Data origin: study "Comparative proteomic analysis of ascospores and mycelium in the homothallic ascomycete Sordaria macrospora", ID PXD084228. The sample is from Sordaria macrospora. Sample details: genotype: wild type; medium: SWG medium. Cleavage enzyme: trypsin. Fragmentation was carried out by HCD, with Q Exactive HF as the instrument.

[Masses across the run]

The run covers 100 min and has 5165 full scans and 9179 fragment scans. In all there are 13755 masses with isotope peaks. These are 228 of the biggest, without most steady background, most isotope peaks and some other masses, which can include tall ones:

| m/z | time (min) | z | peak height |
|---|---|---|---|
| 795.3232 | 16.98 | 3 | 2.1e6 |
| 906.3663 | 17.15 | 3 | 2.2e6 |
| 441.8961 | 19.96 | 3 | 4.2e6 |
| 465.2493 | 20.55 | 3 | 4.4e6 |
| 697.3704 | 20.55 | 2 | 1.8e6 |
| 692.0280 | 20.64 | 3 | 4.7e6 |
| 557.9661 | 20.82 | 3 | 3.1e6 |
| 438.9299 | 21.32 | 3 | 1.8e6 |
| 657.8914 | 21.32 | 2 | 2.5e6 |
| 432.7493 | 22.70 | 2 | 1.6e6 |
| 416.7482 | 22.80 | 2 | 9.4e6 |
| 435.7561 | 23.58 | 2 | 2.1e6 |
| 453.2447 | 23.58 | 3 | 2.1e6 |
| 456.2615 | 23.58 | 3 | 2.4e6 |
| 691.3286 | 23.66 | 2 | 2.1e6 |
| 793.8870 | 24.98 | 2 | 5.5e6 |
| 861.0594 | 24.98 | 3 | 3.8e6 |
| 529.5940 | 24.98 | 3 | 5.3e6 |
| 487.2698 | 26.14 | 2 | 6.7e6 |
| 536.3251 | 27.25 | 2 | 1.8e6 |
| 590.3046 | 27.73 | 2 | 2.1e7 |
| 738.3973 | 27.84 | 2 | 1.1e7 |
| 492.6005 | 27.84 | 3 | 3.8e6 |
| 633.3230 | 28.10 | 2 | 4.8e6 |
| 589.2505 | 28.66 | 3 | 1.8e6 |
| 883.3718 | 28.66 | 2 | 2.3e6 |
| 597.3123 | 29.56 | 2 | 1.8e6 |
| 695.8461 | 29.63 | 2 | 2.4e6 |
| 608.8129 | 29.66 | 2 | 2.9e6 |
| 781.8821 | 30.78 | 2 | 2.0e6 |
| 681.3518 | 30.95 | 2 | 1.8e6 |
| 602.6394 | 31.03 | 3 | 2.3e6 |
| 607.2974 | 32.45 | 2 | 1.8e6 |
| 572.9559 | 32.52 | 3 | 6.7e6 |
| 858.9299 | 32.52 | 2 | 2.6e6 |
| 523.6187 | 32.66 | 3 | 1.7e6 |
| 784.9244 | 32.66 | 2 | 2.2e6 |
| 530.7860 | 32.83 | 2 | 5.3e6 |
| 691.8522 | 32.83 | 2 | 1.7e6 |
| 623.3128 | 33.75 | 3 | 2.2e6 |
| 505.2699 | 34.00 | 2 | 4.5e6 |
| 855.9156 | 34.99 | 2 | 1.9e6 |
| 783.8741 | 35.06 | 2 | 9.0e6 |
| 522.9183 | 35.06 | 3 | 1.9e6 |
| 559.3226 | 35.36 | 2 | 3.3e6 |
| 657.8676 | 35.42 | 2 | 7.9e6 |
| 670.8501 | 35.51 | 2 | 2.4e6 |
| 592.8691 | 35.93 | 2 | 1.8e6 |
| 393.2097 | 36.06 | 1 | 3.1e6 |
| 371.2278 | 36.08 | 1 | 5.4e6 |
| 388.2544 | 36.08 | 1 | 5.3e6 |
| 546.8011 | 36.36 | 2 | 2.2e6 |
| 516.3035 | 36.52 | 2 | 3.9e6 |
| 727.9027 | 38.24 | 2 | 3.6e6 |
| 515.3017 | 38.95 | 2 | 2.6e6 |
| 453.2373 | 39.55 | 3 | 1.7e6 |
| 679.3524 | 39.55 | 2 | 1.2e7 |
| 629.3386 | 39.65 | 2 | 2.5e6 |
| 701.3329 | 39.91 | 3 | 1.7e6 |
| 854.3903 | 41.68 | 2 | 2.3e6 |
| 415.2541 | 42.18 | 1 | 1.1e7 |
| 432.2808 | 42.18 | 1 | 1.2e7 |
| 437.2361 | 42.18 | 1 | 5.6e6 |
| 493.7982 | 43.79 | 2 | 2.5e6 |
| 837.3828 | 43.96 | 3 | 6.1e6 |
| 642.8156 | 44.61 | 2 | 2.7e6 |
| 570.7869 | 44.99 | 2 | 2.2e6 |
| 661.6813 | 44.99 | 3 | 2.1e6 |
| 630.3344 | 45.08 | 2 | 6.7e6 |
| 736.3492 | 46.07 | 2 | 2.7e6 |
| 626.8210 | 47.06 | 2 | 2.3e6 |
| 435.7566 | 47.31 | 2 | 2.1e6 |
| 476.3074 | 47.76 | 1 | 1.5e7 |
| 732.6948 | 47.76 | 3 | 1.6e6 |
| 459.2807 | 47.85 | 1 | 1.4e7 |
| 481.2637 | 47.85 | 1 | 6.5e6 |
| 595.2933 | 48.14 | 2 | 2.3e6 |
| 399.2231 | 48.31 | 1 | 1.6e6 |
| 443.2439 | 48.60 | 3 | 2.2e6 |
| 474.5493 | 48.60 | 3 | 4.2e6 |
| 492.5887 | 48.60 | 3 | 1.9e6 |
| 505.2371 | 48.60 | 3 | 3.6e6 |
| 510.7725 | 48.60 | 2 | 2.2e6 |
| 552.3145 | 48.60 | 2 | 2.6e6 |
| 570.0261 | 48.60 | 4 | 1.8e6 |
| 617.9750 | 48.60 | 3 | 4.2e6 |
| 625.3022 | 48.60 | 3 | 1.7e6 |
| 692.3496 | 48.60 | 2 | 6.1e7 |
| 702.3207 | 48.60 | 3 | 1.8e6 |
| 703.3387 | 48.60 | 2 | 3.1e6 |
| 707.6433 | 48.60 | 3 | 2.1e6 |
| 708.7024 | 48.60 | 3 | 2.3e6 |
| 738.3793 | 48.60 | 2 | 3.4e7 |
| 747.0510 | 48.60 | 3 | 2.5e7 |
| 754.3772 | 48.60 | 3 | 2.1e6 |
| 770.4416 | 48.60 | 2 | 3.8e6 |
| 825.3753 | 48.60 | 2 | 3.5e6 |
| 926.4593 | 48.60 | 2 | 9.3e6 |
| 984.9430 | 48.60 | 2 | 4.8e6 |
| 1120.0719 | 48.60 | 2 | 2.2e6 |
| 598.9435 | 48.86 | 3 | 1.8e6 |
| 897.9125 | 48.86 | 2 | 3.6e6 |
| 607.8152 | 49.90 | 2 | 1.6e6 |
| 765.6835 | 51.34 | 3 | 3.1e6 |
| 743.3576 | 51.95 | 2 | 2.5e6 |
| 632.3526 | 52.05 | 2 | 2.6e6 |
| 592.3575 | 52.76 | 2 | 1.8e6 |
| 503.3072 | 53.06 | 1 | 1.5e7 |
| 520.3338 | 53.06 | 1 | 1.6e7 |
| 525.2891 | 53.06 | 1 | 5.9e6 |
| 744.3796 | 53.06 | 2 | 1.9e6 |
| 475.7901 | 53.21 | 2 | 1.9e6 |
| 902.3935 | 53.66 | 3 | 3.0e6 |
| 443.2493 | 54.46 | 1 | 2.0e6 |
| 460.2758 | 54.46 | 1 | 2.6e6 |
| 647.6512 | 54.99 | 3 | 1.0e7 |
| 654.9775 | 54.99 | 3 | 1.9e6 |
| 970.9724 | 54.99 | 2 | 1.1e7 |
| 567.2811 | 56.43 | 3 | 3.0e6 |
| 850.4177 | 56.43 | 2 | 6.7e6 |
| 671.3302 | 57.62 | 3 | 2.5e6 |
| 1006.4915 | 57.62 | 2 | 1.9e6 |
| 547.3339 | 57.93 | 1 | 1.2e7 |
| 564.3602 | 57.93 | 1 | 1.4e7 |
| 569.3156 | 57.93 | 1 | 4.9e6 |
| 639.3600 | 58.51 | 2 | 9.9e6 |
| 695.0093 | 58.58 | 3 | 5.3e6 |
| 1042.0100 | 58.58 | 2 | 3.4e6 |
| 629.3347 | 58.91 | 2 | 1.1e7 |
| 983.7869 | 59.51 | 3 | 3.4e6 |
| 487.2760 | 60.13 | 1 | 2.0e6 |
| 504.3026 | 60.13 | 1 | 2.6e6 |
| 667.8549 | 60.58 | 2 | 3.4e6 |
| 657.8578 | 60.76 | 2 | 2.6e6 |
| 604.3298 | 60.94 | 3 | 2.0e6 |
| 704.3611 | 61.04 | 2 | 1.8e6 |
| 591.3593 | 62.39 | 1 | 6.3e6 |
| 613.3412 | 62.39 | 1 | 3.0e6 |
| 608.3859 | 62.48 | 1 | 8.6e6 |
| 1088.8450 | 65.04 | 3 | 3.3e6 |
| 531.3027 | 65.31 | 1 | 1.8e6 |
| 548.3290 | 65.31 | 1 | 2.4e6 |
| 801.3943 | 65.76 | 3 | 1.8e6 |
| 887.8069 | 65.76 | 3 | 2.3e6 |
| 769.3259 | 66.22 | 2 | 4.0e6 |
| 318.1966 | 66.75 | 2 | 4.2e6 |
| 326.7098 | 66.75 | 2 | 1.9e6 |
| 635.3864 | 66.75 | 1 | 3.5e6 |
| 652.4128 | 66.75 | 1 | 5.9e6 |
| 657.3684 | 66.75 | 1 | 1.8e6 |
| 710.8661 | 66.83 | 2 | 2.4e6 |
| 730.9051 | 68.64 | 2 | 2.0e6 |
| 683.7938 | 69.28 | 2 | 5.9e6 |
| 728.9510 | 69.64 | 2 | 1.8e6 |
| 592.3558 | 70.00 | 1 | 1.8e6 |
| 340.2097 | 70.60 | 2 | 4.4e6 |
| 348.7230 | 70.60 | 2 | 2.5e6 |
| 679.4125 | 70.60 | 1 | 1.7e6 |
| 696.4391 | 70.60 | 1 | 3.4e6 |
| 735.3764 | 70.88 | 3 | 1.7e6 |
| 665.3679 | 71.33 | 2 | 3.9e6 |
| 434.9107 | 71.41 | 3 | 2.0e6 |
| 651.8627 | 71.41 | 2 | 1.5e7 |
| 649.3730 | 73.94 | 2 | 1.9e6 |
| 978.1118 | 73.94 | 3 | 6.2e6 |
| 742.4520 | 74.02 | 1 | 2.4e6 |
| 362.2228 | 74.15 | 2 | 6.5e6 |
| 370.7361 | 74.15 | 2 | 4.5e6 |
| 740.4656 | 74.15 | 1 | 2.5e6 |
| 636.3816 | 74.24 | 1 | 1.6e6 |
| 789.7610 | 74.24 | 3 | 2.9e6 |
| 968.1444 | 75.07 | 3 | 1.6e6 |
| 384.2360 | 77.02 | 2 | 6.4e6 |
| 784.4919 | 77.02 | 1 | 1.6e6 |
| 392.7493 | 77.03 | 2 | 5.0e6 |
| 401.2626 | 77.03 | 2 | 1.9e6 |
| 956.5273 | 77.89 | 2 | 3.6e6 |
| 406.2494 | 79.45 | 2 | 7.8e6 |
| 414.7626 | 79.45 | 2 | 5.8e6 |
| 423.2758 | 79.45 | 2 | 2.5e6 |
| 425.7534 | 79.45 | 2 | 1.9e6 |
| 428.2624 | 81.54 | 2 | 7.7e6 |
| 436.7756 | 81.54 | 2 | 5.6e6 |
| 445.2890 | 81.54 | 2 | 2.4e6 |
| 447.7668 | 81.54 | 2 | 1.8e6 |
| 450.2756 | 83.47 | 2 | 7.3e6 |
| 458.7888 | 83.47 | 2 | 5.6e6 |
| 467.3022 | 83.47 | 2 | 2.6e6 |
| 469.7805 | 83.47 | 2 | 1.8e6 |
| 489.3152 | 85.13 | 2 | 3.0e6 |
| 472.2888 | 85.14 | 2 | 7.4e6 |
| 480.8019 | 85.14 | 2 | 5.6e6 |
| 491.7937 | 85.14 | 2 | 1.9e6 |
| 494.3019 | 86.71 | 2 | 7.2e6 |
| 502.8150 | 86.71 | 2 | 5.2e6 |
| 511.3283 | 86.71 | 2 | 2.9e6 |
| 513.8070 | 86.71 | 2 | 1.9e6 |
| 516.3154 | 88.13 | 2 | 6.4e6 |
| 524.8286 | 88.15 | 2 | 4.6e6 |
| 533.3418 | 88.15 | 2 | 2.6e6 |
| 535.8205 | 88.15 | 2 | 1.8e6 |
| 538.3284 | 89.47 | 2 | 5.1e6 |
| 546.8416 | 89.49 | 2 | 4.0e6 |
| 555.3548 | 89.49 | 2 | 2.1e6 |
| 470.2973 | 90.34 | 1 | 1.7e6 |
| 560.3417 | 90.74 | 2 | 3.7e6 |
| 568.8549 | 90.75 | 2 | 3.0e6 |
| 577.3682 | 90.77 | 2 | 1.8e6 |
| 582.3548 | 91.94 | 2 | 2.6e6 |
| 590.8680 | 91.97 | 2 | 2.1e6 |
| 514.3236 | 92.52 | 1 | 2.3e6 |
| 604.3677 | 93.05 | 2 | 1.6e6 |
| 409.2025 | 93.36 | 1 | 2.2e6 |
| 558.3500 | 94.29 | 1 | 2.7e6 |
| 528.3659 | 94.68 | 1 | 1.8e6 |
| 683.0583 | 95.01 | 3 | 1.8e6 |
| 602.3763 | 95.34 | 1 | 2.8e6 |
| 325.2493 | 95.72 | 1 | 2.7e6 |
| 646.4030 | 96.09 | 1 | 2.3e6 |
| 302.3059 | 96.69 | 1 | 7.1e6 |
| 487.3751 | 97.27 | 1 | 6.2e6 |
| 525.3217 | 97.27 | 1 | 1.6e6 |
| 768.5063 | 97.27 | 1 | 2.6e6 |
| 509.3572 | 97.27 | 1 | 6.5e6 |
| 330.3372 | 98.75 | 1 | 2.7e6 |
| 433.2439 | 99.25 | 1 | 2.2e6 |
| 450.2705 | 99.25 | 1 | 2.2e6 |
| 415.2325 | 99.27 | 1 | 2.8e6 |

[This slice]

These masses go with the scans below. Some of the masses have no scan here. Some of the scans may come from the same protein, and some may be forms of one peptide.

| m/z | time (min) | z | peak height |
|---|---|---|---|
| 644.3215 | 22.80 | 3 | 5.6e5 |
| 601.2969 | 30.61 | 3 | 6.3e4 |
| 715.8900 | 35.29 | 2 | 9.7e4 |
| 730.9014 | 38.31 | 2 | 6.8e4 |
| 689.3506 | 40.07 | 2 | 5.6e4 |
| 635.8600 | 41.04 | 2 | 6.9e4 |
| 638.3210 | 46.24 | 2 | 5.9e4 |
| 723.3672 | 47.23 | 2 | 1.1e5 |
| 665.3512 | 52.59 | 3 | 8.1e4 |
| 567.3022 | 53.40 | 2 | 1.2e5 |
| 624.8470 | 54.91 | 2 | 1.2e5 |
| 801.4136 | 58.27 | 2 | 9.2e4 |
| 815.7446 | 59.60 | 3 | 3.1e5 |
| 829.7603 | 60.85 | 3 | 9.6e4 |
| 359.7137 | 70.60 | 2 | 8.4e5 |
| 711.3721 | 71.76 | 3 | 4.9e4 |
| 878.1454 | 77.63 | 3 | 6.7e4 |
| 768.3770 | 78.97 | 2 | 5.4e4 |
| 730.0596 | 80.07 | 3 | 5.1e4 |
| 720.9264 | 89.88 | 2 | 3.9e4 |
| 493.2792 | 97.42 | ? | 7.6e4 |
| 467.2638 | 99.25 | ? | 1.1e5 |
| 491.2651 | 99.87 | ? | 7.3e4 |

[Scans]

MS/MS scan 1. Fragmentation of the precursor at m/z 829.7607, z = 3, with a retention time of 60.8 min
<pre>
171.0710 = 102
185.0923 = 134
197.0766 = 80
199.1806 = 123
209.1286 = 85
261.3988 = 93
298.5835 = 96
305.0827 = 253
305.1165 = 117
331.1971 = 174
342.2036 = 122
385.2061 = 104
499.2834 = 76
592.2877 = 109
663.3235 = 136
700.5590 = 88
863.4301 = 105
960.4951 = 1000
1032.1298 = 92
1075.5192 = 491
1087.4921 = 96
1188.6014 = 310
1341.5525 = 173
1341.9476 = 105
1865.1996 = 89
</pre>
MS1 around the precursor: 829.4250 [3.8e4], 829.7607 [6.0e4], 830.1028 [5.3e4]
Possible sequences:
1. IGVDVGGTNTDGVILDPSLASSSPSK at M+1 (0.80)
2. IGVDVGGTN(deam)TDGVILDPSLASSSPSK (0.10)
The extra dalton could be deamidation or an isotope peak.
Fragment matches (top candidate):
- y10, 960.4951
- y11, 1075.5192
- y12, 1188.6014
- y3, 331.1971
- y7, 663.3235
- PS internal, 185.0923
- y6, 592.2877
- y9, 863.4301
- b4, 385.2061

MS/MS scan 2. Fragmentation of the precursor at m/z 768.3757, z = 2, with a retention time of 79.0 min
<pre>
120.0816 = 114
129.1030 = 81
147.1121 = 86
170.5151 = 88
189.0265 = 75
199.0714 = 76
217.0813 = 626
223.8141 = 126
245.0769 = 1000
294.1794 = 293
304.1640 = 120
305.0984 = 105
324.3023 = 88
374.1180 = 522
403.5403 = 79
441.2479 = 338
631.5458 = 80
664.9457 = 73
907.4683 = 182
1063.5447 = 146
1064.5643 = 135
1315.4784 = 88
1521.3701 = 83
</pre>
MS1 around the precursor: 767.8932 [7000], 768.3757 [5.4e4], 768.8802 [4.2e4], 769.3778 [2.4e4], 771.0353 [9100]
Possible sequences:
1. DEEVGVYGFVFFK (0.99)
Fragment matches:
- b2, 245.0769
- a2, 217.0813
- b3, 374.1180
- y3, 441.2479
- y2, 294.1794
- y7, 907.4683
- GFV internal, 304.1640
- immonium F, 120.0816
- y1, 147.1121
- y1-H2O, 129.1030

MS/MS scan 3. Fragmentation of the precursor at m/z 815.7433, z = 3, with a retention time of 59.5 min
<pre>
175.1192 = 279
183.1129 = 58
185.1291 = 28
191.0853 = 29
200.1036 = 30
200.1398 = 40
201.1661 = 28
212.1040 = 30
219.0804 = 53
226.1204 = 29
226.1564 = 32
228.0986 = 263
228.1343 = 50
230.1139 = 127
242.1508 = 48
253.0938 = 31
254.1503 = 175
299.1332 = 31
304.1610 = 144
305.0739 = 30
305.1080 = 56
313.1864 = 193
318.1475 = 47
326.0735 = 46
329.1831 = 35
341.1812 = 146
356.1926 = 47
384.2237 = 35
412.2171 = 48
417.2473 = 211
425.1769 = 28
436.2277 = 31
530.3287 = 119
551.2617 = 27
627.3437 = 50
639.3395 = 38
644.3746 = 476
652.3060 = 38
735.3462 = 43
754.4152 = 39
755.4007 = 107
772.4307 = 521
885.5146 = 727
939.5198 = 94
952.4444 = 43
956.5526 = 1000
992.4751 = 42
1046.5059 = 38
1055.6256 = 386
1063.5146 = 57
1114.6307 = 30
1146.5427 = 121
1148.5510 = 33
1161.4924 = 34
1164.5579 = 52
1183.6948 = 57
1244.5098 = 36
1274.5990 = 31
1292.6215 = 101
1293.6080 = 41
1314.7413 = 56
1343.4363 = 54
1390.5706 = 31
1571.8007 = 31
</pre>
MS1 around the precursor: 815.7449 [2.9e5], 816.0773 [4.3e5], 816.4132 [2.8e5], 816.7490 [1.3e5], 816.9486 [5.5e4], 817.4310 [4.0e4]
Possible sequences: no confident match

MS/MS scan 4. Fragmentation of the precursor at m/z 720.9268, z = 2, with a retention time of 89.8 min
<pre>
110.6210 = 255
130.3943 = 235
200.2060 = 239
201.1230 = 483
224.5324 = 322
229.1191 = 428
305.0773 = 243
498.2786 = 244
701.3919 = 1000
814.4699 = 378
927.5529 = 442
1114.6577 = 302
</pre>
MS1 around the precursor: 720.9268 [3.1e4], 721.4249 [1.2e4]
Possible sequences:
1. DLVSVLIGGLVEAR (0.90)
Fragment matches:
- y7, 701.3919
- a2, 201.1230
- y9, 927.5529
- b2, 229.1191
- y8, 814.4699

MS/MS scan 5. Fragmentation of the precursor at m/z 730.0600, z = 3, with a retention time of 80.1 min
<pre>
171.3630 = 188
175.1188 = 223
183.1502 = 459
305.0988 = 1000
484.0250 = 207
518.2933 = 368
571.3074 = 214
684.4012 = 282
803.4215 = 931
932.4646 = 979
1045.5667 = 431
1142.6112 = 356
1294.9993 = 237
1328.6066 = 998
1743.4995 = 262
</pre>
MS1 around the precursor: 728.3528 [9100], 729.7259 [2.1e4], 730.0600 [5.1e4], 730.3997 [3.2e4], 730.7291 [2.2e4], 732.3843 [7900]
Possible sequences:
1. DKLDVLVDFPIEGLDLTER at M+1 (0.90)
Fragment matches:
- y8, 932.4646
- y7, 803.4215
- b9, 1045.5667
- y4, 518.2933
- b10, 1142.6112
- b6, 684.4012
- y1, 175.1188
- b5, 571.3074

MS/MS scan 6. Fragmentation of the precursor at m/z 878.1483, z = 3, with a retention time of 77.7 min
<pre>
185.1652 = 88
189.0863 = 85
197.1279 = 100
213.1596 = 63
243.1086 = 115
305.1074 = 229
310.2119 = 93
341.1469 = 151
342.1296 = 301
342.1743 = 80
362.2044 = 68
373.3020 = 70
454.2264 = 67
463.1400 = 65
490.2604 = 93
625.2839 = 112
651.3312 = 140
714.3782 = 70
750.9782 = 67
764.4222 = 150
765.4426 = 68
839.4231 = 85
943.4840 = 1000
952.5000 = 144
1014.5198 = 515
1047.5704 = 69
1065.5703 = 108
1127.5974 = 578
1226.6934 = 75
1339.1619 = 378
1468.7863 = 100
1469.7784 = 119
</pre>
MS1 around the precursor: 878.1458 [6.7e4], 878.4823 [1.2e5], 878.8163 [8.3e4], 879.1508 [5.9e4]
Possible sequences:
1. TSPEDLPVILVGGGAVIAPDQLQGASK (0.90)
Fragment matches:
- y9, 943.4840
- y11, 1127.5974
- y10, 1014.5198
- PED internal, 342.1296
- PDQ internal, 341.1469
- b9, 952.5000
- PEDLPV internal, 651.3312
- y16 isotope, 1469.7784
- GGGA internal, 243.1086
- b6-H2O, 625.2839
- b10, 1065.5703
- PV internal, 197.1279
- y16, 1468.7863
- LPV internal, 310.2119
- y5, 490.2604
- VI-CO internal, 185.1652
- b8, 839.4231
- b2, 189.0863
- y12, 1226.6934
- y7-NH3, 714.3782
- b10-H2O, 1047.5704
- y4, 362.2044
- PDQL internal, 454.2264
- VI internal, 213.1596

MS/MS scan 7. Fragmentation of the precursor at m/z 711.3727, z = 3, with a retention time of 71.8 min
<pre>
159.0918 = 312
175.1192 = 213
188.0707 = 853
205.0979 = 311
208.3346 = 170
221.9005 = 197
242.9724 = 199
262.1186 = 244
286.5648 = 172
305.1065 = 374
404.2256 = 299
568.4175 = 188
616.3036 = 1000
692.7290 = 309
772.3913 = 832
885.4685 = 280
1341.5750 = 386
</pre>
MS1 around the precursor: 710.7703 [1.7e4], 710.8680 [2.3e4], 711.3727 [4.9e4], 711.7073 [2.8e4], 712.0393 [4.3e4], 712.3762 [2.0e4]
Possible sequences:
1. AAGASFGTIASELALGVPDSAAR (0.60)
Fragment matches:
- y6, 616.3036
- y8, 772.3913
- FG internal, 205.0979
- y4, 404.2256
- y9, 885.4685
- y1, 175.1192

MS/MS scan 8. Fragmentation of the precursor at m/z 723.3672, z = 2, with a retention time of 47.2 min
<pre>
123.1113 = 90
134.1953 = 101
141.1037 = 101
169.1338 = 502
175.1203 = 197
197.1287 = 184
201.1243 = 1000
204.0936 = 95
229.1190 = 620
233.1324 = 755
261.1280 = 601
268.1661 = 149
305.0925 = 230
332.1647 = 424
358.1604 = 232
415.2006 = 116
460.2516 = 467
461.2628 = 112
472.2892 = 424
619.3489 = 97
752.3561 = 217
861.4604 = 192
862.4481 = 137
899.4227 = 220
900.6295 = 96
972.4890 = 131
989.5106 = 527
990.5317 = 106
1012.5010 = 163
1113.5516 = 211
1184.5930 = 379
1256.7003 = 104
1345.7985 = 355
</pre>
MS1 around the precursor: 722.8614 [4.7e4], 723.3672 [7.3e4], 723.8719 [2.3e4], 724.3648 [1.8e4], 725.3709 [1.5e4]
Possible sequences:
1. DLEVQNQFPISR (0.90)
Fragment matches:
- a2, 201.1243
- b2, 229.1190
- y8, 989.5106
- y4, 472.2892
- b10, 1184.5930
- b3, 358.1604
- y1, 175.1203
- y7, 861.4604
- y8-NH3, 972.4890
- y5, 619.3489
Probable second peptide in the scan: M(ox)LATLFYEPSTR (2+), giving b2 261.1280, b3 332.1647, y4 460.2516, y6 752.3561, y7 899.4227, y9 1113.5516

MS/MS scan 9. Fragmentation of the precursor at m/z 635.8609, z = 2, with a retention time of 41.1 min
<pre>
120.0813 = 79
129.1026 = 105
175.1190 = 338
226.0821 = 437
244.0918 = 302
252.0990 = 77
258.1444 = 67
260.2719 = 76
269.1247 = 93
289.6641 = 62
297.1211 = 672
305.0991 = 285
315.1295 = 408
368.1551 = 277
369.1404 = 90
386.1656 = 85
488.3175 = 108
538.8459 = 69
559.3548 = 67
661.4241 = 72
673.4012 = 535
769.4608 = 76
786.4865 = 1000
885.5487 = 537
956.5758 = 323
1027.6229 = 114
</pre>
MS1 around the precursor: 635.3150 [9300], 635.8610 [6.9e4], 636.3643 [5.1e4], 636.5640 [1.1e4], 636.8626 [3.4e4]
Possible sequences:
1. ENAAVLNASILR (0.99)
Fragment matches:
- y7, 786.4865
- b3-H2O, 297.1211
- y8, 885.5487
- y6, 673.4012
- b2-H2O, 226.0821
- b3, 315.1295
- y1, 175.1190
- b2, 244.0918
- b4-H2O, 368.1551
- y10, 1027.6229
- y4, 488.3175
- b4-NH3, 369.1404
- b4, 386.1656
- y7-NH3, 769.4608
- y5, 559.3548

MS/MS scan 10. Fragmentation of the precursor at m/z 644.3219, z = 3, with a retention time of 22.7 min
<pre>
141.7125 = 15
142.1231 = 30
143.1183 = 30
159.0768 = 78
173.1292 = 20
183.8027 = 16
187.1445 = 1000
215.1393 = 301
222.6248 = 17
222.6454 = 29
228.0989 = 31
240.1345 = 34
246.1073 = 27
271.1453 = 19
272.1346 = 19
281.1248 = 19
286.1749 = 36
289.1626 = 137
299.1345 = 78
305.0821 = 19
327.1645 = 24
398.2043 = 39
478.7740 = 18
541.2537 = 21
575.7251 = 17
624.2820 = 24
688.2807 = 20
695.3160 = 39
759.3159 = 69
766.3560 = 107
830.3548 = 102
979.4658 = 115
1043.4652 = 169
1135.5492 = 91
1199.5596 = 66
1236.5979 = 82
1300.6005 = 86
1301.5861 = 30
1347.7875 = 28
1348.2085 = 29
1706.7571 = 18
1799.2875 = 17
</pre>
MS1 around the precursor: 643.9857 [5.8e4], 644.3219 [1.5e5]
Possible sequences: no confident match

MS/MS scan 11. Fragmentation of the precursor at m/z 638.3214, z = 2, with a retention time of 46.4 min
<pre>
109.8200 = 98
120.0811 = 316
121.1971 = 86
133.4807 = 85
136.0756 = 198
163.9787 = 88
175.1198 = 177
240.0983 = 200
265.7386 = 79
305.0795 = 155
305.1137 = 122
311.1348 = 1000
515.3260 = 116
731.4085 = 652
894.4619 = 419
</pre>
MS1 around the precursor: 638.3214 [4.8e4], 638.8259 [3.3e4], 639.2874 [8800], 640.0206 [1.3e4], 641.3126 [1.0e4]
Possible sequences:
1. (pyro)-QQAAYSELAGVR (0.99)
Fragment matches:
- b3, 311.1348
- y7, 731.4085
- y8, 894.4619
- b2, 240.0983
- immonium Y, 136.0756
- y1, 175.1198
- y5, 515.3260

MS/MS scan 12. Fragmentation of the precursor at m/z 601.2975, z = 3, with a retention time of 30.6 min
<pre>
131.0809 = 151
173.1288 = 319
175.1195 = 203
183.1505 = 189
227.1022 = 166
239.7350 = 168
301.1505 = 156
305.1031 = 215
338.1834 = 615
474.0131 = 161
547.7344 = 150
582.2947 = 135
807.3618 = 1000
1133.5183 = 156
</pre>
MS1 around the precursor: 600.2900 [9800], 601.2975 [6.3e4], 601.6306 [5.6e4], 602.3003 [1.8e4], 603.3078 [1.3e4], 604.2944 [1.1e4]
Possible sequences:
1. SAAAQQPIEVPEQDYR (0.90)
Fragment matches:
- y6, 807.3618
- y2, 338.1834
- y1, 175.1195
- PE internal, 227.1022
- b4, 301.1505
- a2, 131.0809

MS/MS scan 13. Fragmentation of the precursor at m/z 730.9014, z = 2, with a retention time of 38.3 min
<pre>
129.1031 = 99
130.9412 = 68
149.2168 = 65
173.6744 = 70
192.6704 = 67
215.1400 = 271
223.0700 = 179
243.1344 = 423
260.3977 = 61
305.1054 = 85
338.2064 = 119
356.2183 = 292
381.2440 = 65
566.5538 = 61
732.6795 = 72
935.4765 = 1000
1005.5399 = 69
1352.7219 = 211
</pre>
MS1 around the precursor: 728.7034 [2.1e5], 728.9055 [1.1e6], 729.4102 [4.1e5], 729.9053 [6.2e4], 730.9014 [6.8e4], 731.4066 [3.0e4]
Possible sequences:
1. ELLAVPTSSTVSTR (0.60)
Fragment matches:
- y9, 935.4765
- b2, 243.1344
- b3, 356.2183
- a2, 215.1400
- b3-H2O, 338.2064

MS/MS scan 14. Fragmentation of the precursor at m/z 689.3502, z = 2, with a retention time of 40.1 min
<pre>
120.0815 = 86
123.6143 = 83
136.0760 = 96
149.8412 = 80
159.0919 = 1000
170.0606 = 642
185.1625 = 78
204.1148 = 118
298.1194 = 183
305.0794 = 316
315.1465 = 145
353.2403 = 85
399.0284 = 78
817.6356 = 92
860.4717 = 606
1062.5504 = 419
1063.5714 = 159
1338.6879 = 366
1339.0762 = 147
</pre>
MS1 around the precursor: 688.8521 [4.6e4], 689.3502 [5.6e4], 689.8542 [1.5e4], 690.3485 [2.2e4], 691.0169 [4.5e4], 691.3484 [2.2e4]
Possible sequences:
1. WQTTPVVFNER at M+1 (0.60)
Fragment matches:
- immonium W, 159.0919
- y7, 860.4717
- y9, 1062.5504
- b2-NH3, 298.1194
- b2, 315.1465
- immonium F, 120.0815

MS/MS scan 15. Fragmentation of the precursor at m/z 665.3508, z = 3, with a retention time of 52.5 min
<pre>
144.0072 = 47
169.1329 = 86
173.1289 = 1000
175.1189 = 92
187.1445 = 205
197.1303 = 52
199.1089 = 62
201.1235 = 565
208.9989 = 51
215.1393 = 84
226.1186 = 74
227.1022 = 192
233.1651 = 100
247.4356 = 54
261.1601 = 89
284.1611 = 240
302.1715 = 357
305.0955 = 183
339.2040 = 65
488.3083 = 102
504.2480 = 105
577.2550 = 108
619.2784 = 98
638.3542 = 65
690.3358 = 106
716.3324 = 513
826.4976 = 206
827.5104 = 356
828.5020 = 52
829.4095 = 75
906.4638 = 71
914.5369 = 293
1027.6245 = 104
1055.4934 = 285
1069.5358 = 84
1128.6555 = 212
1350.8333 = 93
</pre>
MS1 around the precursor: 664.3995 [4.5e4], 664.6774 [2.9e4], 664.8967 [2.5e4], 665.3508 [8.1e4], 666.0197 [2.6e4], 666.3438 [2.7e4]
Possible sequences:
1. TVTPIAQLDPELPDQNSR (0.90)
Fragment matches:
- a2, 173.1289
- b2, 201.1235
- y6, 716.3324
- b3, 302.1715
- b3-H2O, 284.1611
- PE internal, 227.1022
- y10-NH3++, 577.2550
- y4, 504.2480
- y5, 619.2784
- y1, 175.1189
- y7, 829.4095
- PIAQLD internal, 638.3542
- TP internal, 199.1089

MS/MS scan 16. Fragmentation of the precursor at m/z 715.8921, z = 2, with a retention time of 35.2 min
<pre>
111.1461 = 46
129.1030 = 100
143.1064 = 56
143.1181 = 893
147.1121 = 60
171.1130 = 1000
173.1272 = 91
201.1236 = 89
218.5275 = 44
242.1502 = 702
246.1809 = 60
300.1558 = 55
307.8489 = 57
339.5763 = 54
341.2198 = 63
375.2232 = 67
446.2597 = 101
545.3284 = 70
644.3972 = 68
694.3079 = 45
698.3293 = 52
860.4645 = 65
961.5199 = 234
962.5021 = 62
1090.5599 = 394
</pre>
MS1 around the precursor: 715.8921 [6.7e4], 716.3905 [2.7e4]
Possible sequences:
1. AVAVETTDVVAEVK (0.99)
Fragment matches:
- b2, 171.1130
- a2, 143.1181
- b3, 242.1502
- y10, 1090.5599
- y9, 961.5199
- y4, 446.2597
- y1-H2O, 129.1030
- y5, 545.3284
- y6, 644.3972
- y3, 375.2232
- y8, 860.4645
- b4, 341.2198
- y1, 147.1121
- y2, 246.1809
- AVE internal, 300.1558

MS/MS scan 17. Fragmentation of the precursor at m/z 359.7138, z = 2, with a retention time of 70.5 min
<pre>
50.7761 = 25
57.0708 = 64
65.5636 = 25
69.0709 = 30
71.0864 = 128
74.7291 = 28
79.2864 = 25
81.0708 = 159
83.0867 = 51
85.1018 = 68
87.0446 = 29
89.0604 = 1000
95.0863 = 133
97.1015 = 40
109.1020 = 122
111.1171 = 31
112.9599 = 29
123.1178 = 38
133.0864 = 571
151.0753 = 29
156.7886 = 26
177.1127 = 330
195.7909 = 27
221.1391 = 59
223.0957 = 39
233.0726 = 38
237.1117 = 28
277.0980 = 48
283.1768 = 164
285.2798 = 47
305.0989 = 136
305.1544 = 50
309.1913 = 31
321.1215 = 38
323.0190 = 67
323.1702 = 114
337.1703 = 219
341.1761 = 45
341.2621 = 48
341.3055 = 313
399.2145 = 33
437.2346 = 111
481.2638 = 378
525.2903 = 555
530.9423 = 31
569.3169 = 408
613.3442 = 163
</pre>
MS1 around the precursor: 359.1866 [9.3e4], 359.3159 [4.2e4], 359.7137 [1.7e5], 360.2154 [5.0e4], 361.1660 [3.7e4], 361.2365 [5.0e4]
Possible sequences: no confident match

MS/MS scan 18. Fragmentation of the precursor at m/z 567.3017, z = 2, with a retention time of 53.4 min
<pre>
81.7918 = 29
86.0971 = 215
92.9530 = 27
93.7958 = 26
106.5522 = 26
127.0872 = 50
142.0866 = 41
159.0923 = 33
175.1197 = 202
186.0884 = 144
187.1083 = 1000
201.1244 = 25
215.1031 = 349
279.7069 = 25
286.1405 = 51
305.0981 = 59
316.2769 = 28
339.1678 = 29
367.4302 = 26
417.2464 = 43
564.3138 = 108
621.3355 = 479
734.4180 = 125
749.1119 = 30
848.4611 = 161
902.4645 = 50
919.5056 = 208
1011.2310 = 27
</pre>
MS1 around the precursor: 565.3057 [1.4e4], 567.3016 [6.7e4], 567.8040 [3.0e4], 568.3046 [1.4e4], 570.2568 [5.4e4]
Possible sequences:
1. DVANLGFLER (0.99)
Fragment matches:
- a2, 187.1083
- y5, 621.3355
- b2, 215.1031
- immonium L/I, 86.0971
- y8, 919.5056
- y1, 175.1197
- y7, 848.4611
- AN internal, 186.0884
- y6, 734.4180
- y4, 564.3138
- b3, 286.1405
- y8-NH3, 902.4645
- y3, 417.2464

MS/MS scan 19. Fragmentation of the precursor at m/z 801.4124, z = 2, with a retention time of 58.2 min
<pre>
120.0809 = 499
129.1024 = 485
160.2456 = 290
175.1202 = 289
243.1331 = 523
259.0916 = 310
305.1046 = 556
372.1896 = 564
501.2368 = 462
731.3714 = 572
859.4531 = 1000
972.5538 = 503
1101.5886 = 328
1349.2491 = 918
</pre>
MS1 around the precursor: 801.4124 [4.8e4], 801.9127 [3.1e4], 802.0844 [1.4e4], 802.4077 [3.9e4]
Possible sequences:
1. (pyro)-QFLEEIKNEAIER (0.99)
Fragment matches:
- y7, 859.4531
- y6, 731.3714
- b3, 372.1896
- LE internal, 243.1331
- y8, 972.5538
- immonium F, 120.0809
- b4, 501.2368
- y9, 1101.5886
- EE internal, 259.0916
- y1, 175.1202

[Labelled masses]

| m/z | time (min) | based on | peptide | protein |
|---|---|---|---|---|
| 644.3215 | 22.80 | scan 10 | no label | - |
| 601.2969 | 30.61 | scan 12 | SAAAQQPIEVPEQDYR | ubiquitinyl hydrolase 1 (A0A8S8ZT38) |
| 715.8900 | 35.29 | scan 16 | AVAVETTDVVAEVK | Telomeric single stranded DNA binding POT1/Cdc13 domain-containing protein (A0A8S9A5N0) |
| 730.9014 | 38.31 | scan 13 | ELLAVPTSSTVSTR (uncertain) | Tubulin-specific chaperone D (A0A8S8ZPX8), if the peptide is right |
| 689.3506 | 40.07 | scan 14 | WQTTPVVFNER at M+1 (uncertain) | Hydantoinase (A0A8S8ZRW5), if the peptide is right |
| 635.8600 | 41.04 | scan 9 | ENAAVLNASILR | Hydantoinase (A0A8S8ZRW5) |
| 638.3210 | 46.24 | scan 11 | (pyro)-QQAAYSELAGVR | Hydantoinase (A0A8S8ZRW5) |
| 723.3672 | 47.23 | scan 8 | DLEVQNQFPISR | Uncharacterized protein (A0A8S8ZN17) |
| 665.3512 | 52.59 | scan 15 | TVTPIAQLDPELPDQNSR | Telomeric single stranded DNA binding POT1/Cdc13 domain-containing protein (A0A8S9A5N0) |
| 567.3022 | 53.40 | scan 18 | DVANLGFLER | Hydantoinase (A0A8S8ZRW5) |
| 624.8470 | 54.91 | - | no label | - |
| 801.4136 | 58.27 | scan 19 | (pyro)-QFLEEIKNEAIER | Hydantoinase (A0A8S8ZRW5) |
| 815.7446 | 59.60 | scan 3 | no label | - |
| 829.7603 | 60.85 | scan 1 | IGVDVGGTNTDGVILDPSLASSSPSK at M+1 (uncertain) | Hydantoinase (A0A8S8ZRW5) |
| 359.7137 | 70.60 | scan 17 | no label | - |
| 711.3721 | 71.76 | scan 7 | AAGASFGTIASELALGVPDSAAR (uncertain) | Tubulin-specific chaperone D (A0A8S8ZPX8), if the peptide is right |
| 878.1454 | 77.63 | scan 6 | TSPEDLPVILVGGGAVIAPDQLQGASK | Hydantoinase (A0A8S8ZRW5) |
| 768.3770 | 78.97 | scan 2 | DEEVGVYGFVFFK | Calpain catalytic domain-containing protein (A0A8S8ZMG9) |
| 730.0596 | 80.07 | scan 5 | DKLDVLVDFPIEGLDLTER at M+1 | ubiquitinyl hydrolase 1 (A0A8S8ZT38) |
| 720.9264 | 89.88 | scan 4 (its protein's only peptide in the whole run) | DLVSVLIGGLVEAR | Hypercellular protein HypA (A0A8S8ZIF0) (rests on one peptide) |
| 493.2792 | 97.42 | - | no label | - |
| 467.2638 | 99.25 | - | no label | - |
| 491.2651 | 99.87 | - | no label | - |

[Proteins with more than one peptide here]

- Scans 1, 6, 9, 11, 18 and 19: 6 peptides of Hydantoinase (SMACR_01476, A0A8S8ZRW5). These scans cover residues 12-37, 208-229, 327-338, 438-464 and 501-513 of its 1051 residues. Scan 14 may belong here too.
- Scans 5 and 12: 2 peptides of ubiquitinyl hydrolase 1 (SMACR_01914, A0A8S8ZT38). These scans cover residues 730-745 and 866-884 of its 1215 residues.
- Scans 15 and 16: 2 peptides of Telomeric single stranded DNA binding POT1/Cdc13 domain-containing protein (SMACR_02602, A0A8S9A5N0). These scans cover residues 19-36 and 1044-1057 of its 1833 residues.